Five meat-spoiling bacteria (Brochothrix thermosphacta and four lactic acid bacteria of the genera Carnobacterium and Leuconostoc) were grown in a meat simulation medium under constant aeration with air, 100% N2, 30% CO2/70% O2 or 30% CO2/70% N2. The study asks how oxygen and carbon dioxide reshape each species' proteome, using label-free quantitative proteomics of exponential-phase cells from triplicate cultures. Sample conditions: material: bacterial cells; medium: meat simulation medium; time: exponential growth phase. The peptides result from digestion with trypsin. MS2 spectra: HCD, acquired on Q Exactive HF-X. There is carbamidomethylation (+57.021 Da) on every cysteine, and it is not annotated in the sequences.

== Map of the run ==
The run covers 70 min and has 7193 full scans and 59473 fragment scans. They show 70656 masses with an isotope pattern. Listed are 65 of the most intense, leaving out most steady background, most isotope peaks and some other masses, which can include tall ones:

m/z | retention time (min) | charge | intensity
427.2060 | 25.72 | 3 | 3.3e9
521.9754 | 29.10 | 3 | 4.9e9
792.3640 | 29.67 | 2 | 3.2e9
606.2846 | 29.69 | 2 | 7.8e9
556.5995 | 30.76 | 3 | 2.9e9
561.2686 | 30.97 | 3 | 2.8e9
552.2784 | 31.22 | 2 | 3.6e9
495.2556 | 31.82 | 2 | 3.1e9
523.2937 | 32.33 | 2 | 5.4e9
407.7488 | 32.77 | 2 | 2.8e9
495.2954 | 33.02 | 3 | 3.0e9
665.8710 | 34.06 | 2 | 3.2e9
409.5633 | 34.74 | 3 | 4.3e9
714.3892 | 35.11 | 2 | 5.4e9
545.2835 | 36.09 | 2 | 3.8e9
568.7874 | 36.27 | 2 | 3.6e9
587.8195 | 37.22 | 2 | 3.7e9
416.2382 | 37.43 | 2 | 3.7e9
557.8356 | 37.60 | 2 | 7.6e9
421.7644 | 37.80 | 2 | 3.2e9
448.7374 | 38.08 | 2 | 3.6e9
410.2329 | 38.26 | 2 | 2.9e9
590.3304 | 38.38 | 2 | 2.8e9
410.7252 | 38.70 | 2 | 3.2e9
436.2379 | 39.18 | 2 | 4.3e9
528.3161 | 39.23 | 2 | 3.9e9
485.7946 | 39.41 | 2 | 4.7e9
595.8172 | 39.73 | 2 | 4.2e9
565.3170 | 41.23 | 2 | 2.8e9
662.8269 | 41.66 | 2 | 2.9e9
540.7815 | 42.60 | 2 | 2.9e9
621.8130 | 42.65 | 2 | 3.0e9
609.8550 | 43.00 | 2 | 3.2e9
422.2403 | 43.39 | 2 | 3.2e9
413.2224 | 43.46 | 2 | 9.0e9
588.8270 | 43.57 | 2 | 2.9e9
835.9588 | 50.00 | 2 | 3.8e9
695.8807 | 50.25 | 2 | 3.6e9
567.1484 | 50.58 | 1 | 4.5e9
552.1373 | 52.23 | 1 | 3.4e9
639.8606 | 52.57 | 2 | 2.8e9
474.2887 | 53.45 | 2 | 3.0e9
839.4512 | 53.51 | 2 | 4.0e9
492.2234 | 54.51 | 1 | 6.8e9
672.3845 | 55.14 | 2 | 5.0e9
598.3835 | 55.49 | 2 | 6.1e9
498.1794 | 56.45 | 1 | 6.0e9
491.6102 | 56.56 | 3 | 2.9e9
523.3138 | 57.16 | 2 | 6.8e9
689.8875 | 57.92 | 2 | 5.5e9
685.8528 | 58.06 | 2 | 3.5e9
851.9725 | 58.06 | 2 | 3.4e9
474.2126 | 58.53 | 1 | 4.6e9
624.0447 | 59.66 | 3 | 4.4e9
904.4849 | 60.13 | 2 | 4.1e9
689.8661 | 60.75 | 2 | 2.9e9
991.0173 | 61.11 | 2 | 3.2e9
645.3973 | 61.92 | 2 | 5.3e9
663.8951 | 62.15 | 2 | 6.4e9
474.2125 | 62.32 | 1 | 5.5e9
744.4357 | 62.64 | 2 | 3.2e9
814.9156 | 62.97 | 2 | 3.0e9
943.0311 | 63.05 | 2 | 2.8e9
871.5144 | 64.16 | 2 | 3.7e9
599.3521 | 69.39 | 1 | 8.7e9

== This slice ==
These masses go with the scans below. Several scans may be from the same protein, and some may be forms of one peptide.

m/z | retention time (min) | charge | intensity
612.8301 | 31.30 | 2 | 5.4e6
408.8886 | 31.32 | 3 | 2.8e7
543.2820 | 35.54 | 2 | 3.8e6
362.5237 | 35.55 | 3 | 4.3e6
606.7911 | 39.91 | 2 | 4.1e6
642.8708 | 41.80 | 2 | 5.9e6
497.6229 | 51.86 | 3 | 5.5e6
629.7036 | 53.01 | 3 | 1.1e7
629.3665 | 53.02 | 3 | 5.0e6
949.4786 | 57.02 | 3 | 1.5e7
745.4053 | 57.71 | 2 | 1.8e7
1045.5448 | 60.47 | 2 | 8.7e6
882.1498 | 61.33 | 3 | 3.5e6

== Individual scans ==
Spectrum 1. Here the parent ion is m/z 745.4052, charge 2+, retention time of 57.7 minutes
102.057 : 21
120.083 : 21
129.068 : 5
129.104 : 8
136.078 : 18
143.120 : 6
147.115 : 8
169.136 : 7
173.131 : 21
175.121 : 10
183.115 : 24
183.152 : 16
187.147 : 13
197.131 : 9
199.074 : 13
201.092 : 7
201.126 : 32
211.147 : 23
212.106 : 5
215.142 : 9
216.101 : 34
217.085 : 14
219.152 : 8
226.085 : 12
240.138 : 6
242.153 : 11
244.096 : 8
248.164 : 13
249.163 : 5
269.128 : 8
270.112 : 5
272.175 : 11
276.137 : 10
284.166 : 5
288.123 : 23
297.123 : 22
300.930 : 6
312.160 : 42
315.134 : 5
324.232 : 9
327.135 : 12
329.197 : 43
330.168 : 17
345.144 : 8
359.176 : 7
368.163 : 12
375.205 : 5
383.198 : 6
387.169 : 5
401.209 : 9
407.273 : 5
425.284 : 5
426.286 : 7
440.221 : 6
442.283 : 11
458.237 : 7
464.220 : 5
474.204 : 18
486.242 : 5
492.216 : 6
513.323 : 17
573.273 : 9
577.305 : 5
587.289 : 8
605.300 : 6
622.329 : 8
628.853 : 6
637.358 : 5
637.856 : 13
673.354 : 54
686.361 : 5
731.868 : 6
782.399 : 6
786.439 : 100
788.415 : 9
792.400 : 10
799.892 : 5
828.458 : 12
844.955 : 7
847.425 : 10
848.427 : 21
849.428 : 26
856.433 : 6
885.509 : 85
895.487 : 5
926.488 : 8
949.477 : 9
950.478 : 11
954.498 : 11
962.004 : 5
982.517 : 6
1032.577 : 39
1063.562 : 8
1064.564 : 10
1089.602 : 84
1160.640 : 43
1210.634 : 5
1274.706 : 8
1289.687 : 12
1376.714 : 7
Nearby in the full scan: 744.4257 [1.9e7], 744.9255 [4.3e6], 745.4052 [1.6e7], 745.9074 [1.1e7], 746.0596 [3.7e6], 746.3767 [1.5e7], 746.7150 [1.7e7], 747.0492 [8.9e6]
Suggested sequence: LSEAGFVLCALGPR
Match confidence: firm, 99%
Source protein: a variant or close relative of Ribosomal RNA small subunit methyltransferase E (CKN69_09605, A0A7Z8G4L6)
Peak assignments: y1 (175.12), y2 (272.18), y3 (329.20), y4 (442.28), y5 (513.32), y6 (673.35), y7 (786.44), y8 (885.51), y9 (1032.58), y10 (1089.60), y11 (1160.64), y12 (1289.69), y13 (1376.71), b2 (201.13), b3 (330.17), b4 (401.21), b6 (605.30), b2-H2O (183.12), b3-H2O (312.16), b4-H2O (383.20), b5-H2O (440.22), b6-H2O (587.29), b7-H2O (686.36), a2 (173.13), a6 (577.31), internal AG (129.07), internal SE-H2O (199.07), internal SE (217.09), internal ALG (242.15), internal SEA-H2O (270.11), internal AGF (276.14), internal SEA (288.12), internal SEAG (345.14), internal AGFV (375.21), immonium E (102.06), immonium F (120.08)
Probably mixed in: ENAAYIIDHDLSLEEYITK (3+, m/z 746.38): y1 (147.12), b2 (244.10), y2 (248.16), b3 (315.13), y6 (782.40), y7 (895.49), y8 (982.52), y10 (1210.63)

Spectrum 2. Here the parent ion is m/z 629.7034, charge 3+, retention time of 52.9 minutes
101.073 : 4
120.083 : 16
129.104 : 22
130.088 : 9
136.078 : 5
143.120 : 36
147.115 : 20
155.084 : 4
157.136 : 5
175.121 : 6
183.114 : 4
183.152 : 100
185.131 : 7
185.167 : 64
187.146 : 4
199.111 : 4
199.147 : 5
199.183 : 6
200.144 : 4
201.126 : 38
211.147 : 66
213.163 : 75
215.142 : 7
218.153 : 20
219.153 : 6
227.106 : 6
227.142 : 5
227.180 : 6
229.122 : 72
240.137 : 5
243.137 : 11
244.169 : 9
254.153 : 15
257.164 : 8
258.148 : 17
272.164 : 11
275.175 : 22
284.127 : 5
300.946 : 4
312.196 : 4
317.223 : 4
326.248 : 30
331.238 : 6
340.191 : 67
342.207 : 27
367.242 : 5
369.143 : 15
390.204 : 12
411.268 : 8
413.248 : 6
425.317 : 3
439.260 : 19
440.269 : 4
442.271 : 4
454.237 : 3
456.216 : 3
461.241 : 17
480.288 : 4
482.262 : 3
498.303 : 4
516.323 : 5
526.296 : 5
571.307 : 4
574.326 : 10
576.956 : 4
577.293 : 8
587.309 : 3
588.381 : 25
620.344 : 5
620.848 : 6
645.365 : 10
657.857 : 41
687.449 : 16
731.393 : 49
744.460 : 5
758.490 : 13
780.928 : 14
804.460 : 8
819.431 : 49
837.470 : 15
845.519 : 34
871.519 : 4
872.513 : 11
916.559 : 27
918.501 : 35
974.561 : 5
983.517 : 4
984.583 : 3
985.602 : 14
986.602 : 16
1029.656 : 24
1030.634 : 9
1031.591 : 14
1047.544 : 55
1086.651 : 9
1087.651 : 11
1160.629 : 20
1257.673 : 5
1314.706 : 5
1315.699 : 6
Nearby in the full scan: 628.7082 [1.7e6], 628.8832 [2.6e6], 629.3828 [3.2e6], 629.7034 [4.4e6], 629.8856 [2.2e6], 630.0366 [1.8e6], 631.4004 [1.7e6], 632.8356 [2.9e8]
Suggested sequence: VLLVFGPEGGLSEKEIAK via the M+1 peak
Match confidence: firm, 99%
Source protein: Ribosomal RNA small subunit methyltransferase E (CKN69_09605, A0A7Z8G4L6)
Peak assignments: y1 (147.12), y2 (218.15), y3 (331.24), y5 (588.38), y7 (804.46), y9 (974.56), y10 (1031.59), y11 (1160.63), y12 (1257.67), y13 (1314.71), y13^2 (657.86), y14^2 (731.39), y15^2 (780.93), y16^2 (837.47), b2 (213.16), b3 (326.25), b4 (425.32), y1-H2O (129.10), y1-NH3 (130.09), y2-H2O (200.14), y2-NH3 (201.13), y4-H2O (442.27), y12-H2O^2 (620.34), a2 (185.17), internal GLS-H2O (240.14), internal GLS (258.15), internal GPE (284.13), internal PEGGL (454.24), immonium F (120.08), y12-H2O^2 iso1 (620.85), y13 iso1 (1315.70)

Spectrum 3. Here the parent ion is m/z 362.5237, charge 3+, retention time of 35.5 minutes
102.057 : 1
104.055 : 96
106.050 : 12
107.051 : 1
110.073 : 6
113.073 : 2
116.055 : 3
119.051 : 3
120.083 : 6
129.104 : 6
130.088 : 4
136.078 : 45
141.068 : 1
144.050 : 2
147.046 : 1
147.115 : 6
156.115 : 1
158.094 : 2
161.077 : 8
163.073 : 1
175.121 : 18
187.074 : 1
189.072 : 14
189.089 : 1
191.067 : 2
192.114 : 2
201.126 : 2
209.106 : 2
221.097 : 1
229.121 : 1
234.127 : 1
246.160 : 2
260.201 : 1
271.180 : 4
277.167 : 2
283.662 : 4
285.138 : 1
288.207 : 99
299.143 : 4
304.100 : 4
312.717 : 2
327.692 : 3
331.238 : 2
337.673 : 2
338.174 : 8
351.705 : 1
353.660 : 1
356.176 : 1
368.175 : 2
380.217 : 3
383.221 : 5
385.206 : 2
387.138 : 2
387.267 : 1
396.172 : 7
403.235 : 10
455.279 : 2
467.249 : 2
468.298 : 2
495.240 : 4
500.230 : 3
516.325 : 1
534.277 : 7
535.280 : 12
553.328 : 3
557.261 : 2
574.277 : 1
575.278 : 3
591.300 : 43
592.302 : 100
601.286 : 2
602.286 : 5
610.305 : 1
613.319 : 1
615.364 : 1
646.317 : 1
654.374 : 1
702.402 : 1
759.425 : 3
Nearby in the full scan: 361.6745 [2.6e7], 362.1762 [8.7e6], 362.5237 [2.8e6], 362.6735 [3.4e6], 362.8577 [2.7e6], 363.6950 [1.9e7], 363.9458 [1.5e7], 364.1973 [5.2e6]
Suggested sequence: YYGSFHALK
Match confidence: good, 90%
Source protein: Amino acid ABC transporter ATP-binding protein (MX635_10340, A0AAW8RGM2)
Peak assignments: y1 (147.12), y2 (260.20), y3 (331.24), y4 (468.30), y5 (615.36), y6 (702.40), y6^2 (351.71), y7 (759.43), y7^2 (380.22), y1-H2O (129.10), y1-NH3 (130.09), a2 (299.14), immonium H (110.07), immonium F (120.08), immonium Y (136.08)

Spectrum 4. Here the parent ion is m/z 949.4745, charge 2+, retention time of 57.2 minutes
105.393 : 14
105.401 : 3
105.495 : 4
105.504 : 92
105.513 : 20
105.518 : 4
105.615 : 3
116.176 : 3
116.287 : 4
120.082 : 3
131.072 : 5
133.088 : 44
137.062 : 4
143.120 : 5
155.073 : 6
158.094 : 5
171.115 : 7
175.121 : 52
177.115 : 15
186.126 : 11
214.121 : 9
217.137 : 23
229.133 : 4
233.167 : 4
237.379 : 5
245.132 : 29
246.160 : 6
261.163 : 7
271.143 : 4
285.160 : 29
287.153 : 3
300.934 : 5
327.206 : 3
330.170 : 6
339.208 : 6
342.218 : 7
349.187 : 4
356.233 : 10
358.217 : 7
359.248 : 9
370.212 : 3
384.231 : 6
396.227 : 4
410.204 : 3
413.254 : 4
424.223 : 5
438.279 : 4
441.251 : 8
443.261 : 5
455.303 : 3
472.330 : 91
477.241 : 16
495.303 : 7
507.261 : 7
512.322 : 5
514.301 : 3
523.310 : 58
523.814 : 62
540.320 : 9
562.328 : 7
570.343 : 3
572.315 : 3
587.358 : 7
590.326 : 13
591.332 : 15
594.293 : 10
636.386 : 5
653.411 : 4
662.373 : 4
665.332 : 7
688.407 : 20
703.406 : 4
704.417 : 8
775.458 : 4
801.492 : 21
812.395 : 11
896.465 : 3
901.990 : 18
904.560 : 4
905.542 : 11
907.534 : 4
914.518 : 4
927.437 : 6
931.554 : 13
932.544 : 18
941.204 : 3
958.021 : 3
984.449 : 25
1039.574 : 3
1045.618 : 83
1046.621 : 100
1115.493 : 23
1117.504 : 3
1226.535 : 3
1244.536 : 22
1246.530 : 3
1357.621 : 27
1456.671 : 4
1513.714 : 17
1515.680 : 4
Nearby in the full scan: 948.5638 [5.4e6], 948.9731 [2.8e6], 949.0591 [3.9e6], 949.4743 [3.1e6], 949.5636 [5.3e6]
Suggested sequence: unknown

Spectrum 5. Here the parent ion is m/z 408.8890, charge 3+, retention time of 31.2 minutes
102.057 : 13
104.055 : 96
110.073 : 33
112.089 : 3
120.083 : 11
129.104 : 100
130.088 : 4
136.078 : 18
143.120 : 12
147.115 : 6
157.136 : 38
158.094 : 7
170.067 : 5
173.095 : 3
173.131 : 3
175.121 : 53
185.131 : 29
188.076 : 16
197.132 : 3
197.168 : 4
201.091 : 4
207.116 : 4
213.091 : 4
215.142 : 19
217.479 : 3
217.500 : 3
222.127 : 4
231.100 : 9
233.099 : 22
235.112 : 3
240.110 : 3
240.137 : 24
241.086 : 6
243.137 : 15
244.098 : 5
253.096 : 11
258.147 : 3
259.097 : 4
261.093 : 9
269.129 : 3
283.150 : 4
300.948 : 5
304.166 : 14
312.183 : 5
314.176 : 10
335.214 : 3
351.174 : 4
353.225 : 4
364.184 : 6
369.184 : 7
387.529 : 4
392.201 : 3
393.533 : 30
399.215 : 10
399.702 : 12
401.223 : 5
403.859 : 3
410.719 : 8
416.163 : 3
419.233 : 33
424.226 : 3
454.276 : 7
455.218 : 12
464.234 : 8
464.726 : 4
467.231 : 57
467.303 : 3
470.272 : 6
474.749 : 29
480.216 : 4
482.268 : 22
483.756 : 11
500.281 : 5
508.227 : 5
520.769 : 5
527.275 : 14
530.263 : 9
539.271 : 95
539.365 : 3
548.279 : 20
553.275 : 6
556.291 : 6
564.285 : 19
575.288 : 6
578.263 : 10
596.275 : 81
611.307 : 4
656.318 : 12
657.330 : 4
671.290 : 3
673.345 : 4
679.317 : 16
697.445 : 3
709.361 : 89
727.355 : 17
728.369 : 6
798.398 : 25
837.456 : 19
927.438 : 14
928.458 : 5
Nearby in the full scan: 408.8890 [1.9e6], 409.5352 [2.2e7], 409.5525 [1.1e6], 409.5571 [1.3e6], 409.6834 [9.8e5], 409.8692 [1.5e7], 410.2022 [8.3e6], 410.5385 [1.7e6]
Suggested sequence: IALEAAEQSHR
Match confidence: firm, 99%
Source protein: Ribosomal RNA small subunit methyltransferase E (CKN69_09605, A0A7Z8G4L6)
Peak assignments: y1 (175.12), y2 (312.18), y3 (399.22), y4 (527.28), y5 (656.32), y6 (727.36), y6^2 (364.18), y7 (798.40), y7^2 (399.70), y8 (927.44), y9^2 (520.77), y10^2 (556.29), b2 (185.13), y1-NH3 (158.09), y8-H2O^2 (455.22), a2 (157.14), immonium E (102.06), immonium H (110.07), immonium R-NH3 (112.09)
Probably mixed in: MEEKLEYER (3+, m/z 409.53): b2 (261.09), y2 (304.17), y3 (467.23), y4 (596.28), y5 (709.36), y6 (837.46)

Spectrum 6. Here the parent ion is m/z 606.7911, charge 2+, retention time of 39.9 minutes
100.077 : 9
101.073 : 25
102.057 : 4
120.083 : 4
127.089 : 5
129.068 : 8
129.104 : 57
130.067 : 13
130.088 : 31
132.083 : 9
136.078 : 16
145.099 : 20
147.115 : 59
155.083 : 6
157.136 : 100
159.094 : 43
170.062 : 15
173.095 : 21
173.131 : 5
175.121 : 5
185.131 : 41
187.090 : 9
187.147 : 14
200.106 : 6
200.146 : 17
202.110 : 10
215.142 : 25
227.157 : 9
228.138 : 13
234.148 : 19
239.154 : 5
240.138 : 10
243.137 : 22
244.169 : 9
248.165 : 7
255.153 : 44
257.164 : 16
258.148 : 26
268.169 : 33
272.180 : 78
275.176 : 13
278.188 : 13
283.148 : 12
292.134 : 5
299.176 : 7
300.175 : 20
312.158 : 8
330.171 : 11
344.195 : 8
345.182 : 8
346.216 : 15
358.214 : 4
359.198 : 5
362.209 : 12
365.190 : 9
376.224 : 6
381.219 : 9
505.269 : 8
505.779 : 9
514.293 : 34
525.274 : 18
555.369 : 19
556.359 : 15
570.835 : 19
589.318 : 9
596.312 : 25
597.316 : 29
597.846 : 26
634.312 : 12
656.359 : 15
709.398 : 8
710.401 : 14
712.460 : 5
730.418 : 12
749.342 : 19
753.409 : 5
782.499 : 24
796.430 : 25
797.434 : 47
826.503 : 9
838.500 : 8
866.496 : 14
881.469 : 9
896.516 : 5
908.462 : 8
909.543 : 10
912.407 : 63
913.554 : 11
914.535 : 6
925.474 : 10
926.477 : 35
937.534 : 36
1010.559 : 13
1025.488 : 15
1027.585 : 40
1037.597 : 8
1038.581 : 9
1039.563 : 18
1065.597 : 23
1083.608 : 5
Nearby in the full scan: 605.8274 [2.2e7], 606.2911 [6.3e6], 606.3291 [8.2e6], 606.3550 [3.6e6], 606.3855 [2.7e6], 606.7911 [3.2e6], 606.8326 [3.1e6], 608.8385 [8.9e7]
Suggested sequence: WLYDEEQTK via the M+1 peak
Match confidence: firm, 99%
Source protein: Ribosomal RNA small subunit methyltransferase E (CKN69_09605, A0A7Z8G4L6)
Peak assignments: y1 (147.12), y2 (248.17), y3 (376.22), y4 (505.27), y5 (634.31), y6 (749.34), y7 (912.41), y8 (1025.49), b2 (300.18), y1-H2O (129.10), y1-NH3 (130.09), y3-H2O (358.21), y3-NH3 (359.20), a2 (272.18), immonium Q (101.07), immonium E (102.06), immonium Y (136.08), immonium W (159.09)

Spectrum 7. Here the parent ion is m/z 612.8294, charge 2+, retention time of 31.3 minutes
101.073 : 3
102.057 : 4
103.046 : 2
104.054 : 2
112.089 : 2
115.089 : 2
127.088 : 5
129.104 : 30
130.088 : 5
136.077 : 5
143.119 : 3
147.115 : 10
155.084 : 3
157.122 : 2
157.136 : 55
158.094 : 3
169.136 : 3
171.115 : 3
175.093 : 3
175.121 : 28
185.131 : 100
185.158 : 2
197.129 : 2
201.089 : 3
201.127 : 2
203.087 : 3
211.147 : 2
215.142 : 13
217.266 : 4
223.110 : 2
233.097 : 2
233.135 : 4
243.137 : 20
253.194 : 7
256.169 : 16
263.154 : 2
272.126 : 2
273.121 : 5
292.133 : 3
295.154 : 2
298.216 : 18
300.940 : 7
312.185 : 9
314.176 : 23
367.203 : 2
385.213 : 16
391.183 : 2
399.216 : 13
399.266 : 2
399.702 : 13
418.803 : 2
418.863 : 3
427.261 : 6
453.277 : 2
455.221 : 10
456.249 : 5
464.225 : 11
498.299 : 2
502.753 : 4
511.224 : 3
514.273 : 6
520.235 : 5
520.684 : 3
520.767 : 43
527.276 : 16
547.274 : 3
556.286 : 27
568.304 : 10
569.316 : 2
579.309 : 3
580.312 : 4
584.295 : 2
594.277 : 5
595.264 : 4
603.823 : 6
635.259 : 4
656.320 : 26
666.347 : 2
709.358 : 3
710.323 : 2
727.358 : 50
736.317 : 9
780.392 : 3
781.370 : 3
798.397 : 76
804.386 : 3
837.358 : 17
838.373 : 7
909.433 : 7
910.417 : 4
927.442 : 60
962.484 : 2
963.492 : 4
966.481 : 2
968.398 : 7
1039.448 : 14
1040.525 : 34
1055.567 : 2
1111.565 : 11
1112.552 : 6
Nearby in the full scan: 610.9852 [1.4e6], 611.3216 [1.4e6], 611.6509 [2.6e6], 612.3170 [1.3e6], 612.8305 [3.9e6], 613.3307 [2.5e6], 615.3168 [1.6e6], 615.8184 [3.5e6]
Same neutral mass as scan 5, in a different charge state and at about the same time. Shared peaks include that scan's y4, y5, y6, y7, y7^2, y8, y9^2 and y10^2.
Suggested sequence: IALEAAEQSHR
Match confidence: firm, 99%
Source protein: Ribosomal RNA small subunit methyltransferase E (CKN69_09605, A0A7Z8G4L6)
Peak assignments: y1 (175.12), y2 (312.19), y3 (399.22), y4 (527.28), y5 (656.32), y6 (727.36), y7 (798.40), y7^2 (399.70), y8 (927.44), y8^2 (464.23), y9 (1040.53), y9^2 (520.77), y10 (1111.57), y10^2 (556.29), b2 (185.13), b3 (298.22), b4 (427.26), b5 (498.30), y1-NH3 (158.09), y2-NH3 (295.15), y7-H2O (780.39), y7-NH3 (781.37), y8-H2O (909.43), y8-NH3 (910.42), y8-H2O^2 (455.22), a2 (157.14), a4 (399.27), p-H2O^2 (603.82), internal EA (201.09), internal LE-CO (215.14), internal LE (243.14), internal EAA (272.13), internal ALE (314.18), internal ALEA (385.21), immonium Q (101.07), immonium E (102.06), immonium R-NH3 (112.09)

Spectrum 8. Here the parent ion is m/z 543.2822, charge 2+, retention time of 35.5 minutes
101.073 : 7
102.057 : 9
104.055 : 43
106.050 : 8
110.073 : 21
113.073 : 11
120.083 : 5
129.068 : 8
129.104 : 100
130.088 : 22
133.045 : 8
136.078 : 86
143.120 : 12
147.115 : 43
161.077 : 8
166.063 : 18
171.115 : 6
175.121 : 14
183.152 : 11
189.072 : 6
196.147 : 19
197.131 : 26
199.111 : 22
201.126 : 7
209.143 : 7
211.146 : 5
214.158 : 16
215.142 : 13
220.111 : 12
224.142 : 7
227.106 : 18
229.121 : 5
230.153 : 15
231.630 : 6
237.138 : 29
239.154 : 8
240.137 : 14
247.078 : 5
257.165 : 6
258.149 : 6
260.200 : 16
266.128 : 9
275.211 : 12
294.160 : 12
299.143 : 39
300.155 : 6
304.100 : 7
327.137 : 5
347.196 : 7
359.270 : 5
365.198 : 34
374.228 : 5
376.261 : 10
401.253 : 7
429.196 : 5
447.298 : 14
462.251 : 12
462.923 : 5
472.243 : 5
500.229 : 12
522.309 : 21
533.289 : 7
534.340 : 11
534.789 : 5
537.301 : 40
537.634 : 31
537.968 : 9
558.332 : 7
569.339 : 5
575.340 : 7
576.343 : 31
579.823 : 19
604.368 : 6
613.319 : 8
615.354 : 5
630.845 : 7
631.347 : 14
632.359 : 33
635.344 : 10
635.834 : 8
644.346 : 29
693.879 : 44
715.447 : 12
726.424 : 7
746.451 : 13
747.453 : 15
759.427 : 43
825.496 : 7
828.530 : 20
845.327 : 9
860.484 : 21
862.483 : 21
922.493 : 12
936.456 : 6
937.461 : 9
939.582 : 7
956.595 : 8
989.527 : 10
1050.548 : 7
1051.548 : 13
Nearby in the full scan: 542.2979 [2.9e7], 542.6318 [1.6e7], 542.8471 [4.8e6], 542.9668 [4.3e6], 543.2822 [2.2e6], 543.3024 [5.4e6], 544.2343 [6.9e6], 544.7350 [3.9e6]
The same neutral mass as scan 3, at another charge and at about the same time. Recurring here: that scan's y1, y2 and y7.
Suggested sequence: YYGSFHALK
Match confidence: firm, 98%
Source protein: Amino acid ABC transporter ATP-binding protein (MX635_10340, A0AAW8RGM2)
Peak assignments: y1 (147.12), y2 (260.20), y7 (759.43), y8 (922.49), b2 (327.14), y1-H2O (129.10), y1-NH3 (130.09), a2 (299.14), immonium H (110.07), immonium F (120.08), immonium Y (136.08)
Probably mixed in: VHGAPLGMDGIEATKK (3+, m/z 541.96): b2 (237.14), y2 (275.21), b3 (294.16), b4 (365.20), y3 (376.26), y4 (447.30), b5 (462.25), b6 (575.34), y5 (576.34), b7 (632.36), y7 (746.45)

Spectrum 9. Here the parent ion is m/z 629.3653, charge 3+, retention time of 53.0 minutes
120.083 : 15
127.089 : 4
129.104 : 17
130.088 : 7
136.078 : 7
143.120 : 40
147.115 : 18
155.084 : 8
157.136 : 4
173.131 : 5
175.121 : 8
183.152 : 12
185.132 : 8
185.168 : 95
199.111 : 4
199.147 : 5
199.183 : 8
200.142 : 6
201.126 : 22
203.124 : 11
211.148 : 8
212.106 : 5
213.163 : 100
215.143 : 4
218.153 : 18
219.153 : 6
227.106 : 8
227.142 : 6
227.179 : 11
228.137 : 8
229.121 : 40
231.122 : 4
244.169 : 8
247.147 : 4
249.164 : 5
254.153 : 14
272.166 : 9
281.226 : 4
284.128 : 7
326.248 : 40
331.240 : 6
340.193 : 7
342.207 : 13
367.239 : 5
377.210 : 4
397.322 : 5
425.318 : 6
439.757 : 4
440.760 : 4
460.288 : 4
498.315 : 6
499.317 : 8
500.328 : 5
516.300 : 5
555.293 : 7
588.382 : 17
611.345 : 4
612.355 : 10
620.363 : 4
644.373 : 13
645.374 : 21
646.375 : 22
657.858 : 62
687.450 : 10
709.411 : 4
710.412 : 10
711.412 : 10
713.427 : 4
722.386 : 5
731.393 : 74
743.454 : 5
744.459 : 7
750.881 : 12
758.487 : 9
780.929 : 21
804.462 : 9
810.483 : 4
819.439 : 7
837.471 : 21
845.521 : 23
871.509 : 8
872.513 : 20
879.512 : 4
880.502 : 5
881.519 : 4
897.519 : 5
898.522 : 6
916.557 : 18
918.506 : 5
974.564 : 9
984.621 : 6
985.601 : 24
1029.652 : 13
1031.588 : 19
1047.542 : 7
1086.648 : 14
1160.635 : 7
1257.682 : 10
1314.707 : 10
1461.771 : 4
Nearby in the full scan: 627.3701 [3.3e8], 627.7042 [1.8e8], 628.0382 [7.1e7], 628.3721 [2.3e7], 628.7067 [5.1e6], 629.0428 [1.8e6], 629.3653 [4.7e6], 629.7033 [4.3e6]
Suggested sequence: VLLVFGPEGGLSEKEIAK
Match confidence: firm, 99%
Source protein: Ribosomal RNA small subunit methyltransferase E (CKN69_09605, A0A7Z8G4L6)
Peak assignments: y1 (147.12), y2 (218.15), y3 (331.24), y5 (588.38), y7 (804.46), y9 (974.56), y10 (1031.59), y10^2 (516.30), y11 (1160.64), y12 (1257.68), y13 (1314.71), y13^2 (657.86), y14 (1461.77), y14^2 (731.39), y15^2 (780.93), y16^2 (837.47), b2 (213.16), b3 (326.25), b4 (425.32), y1-H2O (129.10), y1-NH3 (130.09), y2-H2O (200.14), y2-NH3 (201.13), y14-H2O^2 (722.39), a2 (185.17), a4 (397.32), internal GP-CO (127.09), internal GP (155.08), internal IA-CO (157.14), internal IA (185.13), internal PE-CO (199.11), internal LL-CO (199.18), internal VF-CO (219.15), internal PE (227.11), internal LL (227.18), internal GGL (228.14), internal VF (247.15), internal GPE (284.13), immonium F (120.08)
Probably mixed in: VELASAVGTLVAK (2+, m/z 629.38): b2 (229.12), b3 (342.21), y7 (687.45), y8 (758.49), y9 (845.52), y10 (916.56)

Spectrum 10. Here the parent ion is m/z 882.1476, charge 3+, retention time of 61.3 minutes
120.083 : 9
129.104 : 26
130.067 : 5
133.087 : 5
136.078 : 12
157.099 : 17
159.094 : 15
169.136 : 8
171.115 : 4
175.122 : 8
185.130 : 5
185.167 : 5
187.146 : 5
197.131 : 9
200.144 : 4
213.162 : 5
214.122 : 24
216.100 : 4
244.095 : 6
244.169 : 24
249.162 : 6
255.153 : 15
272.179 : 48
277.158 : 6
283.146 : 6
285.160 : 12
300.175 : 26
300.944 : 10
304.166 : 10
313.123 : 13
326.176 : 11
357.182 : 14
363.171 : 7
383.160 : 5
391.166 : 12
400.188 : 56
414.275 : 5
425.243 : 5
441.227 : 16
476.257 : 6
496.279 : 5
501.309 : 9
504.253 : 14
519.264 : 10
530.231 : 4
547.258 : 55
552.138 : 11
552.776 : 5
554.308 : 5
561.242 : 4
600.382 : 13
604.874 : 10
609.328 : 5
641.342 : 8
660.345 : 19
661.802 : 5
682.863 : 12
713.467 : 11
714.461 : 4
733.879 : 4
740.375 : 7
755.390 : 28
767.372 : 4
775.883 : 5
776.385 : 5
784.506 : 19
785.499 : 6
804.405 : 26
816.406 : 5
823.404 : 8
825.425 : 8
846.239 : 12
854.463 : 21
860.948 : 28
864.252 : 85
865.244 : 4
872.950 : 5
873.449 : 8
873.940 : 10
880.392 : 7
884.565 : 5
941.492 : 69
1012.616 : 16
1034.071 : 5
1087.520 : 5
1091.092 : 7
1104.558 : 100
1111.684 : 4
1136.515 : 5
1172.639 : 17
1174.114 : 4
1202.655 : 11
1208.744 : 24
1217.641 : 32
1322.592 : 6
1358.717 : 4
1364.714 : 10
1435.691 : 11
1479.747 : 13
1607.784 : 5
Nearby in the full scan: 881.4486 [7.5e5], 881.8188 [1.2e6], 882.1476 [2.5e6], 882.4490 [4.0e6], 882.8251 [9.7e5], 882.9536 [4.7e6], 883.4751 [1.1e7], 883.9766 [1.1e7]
Suggested sequence: WLYDEEQTKELPVEVAIVSGLPK via the M+1 peak
Match confidence: firm, 99%
Source protein: Ribosomal RNA small subunit methyltransferase E (CKN69_09605, A0A7Z8G4L6)
Peak assignments: y2 (244.17), y4 (414.28), y5 (501.31), y6 (600.38), y7 (713.47), y8 (784.51), y10 (1012.62), y11 (1111.68), y12 (1208.74), y12^2 (604.87), y20^2 (1091.09), y21^2 (1172.64), b2 (300.18), b10 (1322.59), b10^2 (661.80), b11 (1435.69), b13^2 (816.41), y1-H2O (129.10), a2 (272.18), internal PVE (326.18), internal PVEV (425.24), internal PVEVA (496.28), immonium Y (136.08), immonium W (159.09)

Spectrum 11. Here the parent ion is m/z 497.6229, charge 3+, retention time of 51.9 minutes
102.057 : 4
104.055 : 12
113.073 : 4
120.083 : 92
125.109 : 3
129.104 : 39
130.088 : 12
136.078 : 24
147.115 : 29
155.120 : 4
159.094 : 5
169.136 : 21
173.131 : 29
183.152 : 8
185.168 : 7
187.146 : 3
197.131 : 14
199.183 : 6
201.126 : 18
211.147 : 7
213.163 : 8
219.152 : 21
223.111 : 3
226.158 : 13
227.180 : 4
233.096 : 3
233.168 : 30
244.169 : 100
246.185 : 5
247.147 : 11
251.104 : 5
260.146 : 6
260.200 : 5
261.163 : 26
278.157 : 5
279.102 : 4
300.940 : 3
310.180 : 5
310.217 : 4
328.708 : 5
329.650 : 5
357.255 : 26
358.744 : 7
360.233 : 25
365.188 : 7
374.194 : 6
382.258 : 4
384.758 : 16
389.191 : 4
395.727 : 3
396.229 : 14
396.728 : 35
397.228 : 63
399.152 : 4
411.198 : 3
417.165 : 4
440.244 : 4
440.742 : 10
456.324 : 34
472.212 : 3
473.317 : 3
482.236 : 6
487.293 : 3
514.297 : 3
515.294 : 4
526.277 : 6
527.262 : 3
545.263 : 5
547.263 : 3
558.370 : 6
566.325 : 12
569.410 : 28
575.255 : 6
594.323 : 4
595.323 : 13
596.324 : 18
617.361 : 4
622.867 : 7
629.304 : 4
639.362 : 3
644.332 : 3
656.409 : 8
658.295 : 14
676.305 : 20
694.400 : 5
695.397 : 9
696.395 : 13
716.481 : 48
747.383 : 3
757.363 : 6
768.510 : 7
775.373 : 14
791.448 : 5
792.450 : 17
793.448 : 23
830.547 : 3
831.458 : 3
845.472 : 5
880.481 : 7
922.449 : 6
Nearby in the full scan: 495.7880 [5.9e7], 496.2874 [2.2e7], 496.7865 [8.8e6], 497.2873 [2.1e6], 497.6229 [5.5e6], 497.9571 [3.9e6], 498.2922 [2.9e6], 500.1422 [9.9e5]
Suggested sequence: MKEGETVFLVLPK
Match confidence: firm, 99%
Source protein: Ribosomal RNA small subunit methyltransferase E (CKN69_09605, A0A7Z8G4L6)
Peak assignments: y1 (147.12), y2 (244.17), y3 (357.26), y4 (456.32), y5 (569.41), y6 (716.48), y6^2 (358.74), b2 (260.15), b3 (389.19), b5 (575.26), b6 (676.31), b7 (775.37), b8 (922.45), y1-H2O (129.10), y1-NH3 (130.09), y2-H2O (226.16), b6-H2O (658.30), b6-H2O^2 (329.65), b7-H2O (757.36), a5 (547.26), a7 (747.38), internal VLP (310.22), internal VFL (360.23), internal EGET (417.17), internal FLVL (473.32), immonium E (102.06), immonium M (104.06), immonium F (120.08)

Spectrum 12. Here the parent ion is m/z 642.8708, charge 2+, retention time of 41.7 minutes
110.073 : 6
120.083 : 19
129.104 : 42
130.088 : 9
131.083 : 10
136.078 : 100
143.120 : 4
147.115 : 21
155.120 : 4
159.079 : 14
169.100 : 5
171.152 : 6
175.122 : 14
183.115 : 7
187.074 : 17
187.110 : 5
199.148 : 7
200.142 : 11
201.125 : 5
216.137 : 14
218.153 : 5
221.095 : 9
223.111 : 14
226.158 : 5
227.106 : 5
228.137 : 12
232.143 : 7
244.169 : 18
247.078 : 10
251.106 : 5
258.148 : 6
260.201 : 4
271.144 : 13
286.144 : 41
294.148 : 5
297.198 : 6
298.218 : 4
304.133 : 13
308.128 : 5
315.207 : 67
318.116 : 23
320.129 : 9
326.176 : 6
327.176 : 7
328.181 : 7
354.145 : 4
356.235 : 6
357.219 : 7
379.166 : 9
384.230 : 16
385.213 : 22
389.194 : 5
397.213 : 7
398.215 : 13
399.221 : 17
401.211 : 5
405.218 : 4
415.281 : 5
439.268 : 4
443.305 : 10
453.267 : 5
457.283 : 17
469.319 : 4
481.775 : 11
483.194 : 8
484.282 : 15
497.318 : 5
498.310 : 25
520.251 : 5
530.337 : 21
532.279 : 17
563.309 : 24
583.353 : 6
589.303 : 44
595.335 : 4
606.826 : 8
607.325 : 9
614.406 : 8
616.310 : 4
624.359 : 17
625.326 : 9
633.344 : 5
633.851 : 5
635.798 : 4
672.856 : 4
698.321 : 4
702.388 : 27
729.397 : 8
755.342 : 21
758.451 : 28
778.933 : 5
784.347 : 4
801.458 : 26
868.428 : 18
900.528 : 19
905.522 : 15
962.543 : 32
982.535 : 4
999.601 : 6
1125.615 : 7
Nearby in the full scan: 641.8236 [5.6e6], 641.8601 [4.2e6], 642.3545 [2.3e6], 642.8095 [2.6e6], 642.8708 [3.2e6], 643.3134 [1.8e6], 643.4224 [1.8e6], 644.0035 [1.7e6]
Suggested sequence: GEVVVVIGPSGSGK
Match confidence: firm, 99%
Source protein: Amino acid ABC transporter ATP-binding protein (MX635_10340, A0AAW8RGM2)
Peak assignments: y1 (147.12), y6 (532.28), y7 (589.30), y8 (702.39), y9 (801.46), y10 (900.53), y11 (999.60), b2 (187.07), b3 (286.14), b4 (385.21), b5 (484.28), b6 (583.35), y1-H2O (129.10), y1-NH3 (130.09), y2-NH3 (187.11), a2 (159.08), a3 (258.15), a4 (357.22), internal VVV (298.22)
Probably mixed in: MDAVLGYSTDGR (2+, m/z 642.81): y1 (175.12), y2 (232.14), b2 (247.08), b3 (318.12), y6 (698.32), y7 (755.34), y8 (868.43)

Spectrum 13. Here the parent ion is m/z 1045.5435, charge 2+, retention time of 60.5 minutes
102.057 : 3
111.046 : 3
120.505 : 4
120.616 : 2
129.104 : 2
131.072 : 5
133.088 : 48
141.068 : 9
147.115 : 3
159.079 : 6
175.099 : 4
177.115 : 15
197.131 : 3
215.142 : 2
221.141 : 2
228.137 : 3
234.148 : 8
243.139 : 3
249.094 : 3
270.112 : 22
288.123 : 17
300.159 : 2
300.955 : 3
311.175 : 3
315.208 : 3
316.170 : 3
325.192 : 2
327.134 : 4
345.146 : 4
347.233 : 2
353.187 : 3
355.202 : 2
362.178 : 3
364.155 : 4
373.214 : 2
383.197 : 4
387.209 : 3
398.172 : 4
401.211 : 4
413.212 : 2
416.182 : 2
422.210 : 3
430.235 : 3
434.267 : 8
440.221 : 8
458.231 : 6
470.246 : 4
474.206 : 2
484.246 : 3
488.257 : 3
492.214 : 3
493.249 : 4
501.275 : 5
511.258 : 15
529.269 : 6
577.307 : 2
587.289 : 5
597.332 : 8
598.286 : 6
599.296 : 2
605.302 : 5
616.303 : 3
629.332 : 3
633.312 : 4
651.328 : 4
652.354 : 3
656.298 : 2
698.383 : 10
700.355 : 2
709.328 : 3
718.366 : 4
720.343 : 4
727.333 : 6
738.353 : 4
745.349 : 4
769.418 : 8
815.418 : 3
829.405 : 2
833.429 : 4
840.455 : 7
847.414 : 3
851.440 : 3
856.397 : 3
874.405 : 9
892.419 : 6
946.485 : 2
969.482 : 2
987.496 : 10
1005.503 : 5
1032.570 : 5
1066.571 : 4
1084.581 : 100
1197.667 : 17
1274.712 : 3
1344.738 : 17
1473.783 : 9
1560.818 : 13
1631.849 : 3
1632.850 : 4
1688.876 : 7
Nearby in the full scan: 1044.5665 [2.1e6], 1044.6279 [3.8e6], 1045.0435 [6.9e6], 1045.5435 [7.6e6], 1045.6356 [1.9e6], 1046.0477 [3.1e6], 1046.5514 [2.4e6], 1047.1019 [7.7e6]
Suggested sequence: GTELGASEFIPFAATYSISK via the M+1 peak
Match confidence: firm, 99%
Source protein: Ribosomal RNA small subunit methyltransferase E (CKN69_09605, A0A7Z8G4L6)
Peak assignments: y1 (147.12), y2 (234.15), y3 (347.23), y4 (434.27), y5 (597.33), y6 (698.38), y7 (769.42), y8 (840.46), y10 (1084.58), y11 (1197.67), y12 (1344.74), y13 (1473.78), y14 (1560.82), y15 (1631.85), y16 (1688.88), b2 (159.08), b3 (288.12), b4 (401.21), b5 (458.23), b6 (529.27), b7 (616.30), b8 (745.35), b9 (892.42), b10 (1005.50), y1-H2O (129.10), y10-H2O (1066.57), b2-H2O (141.07), b3-H2O (270.11), b4-H2O (383.20), b5-H2O (440.22), b6-H2O (511.26), b7-H2O (598.29), b8-H2O (727.33), b9-H2O (874.41), b10-H2O (987.50), a4 (373.21), a5 (430.24), a6 (501.28), internal EL-CO (215.14), internal EL (243.14), internal ELG (300.16), internal PFA (316.17), internal GASE (345.15), internal SEF (364.16), internal PFAA (387.21), internal PFAAT (488.26), immonium E (102.06), y15 iso1 (1632.85)

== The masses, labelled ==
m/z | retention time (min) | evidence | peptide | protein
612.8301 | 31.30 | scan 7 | IALEAAEQSHR | Ribosomal RNA small subunit methyltransferase E (A0A7Z8G4L6)
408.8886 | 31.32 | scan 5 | IALEAAEQSHR | Ribosomal RNA small subunit methyltransferase E (A0A7Z8G4L6)
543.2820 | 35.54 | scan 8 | YYGSFHALK | Amino acid ABC transporter ATP-binding protein (A0AAW8RGM2)
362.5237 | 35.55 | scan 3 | YYGSFHALK | Amino acid ABC transporter ATP-binding protein (A0AAW8RGM2)
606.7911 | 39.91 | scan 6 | WLYDEEQTK via the M+1 peak | Ribosomal RNA small subunit methyltransferase E (A0A7Z8G4L6)
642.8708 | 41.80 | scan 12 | GEVVVVIGPSGSGK | Amino acid ABC transporter ATP-binding protein (A0AAW8RGM2)
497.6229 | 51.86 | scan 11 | MKEGETVFLVLPK | Ribosomal RNA small subunit methyltransferase E (A0A7Z8G4L6)
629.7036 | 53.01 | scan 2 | VLLVFGPEGGLSEKEIAK via the M+1 peak | Ribosomal RNA small subunit methyltransferase E (A0A7Z8G4L6)
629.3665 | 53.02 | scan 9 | VLLVFGPEGGLSEKEIAK | Ribosomal RNA small subunit methyltransferase E (A0A7Z8G4L6)
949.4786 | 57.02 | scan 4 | unknown | -
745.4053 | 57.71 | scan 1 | LSEAGFVLCALGPR | a variant or close relative of Ribosomal RNA small subunit methyltransferase E (A0A7Z8G4L6)
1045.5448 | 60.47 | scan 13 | GTELGASEFIPFAATYSISK via the M+1 peak | Ribosomal RNA small subunit methyltransferase E (A0A7Z8G4L6)
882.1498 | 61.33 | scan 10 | WLYDEEQTKELPVEVAIVSGLPK via the M+1 peak | Ribosomal RNA small subunit methyltransferase E (A0A7Z8G4L6)

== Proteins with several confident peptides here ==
- Scans 1, 2, 5, 6, 7, 9, 10, 11 and 13: 7 peptides of Ribosomal RNA small subunit methyltransferase E (CKN69_09605, A0A7Z8G4L6) or of its close relatives.
- Scans 3, 8 and 12: 2 peptides of Amino acid ABC transporter ATP-binding protein (MX635_10340, A0AAW8RGM2). These scans cover residues 10-18 and 27-40 of its 242 residues.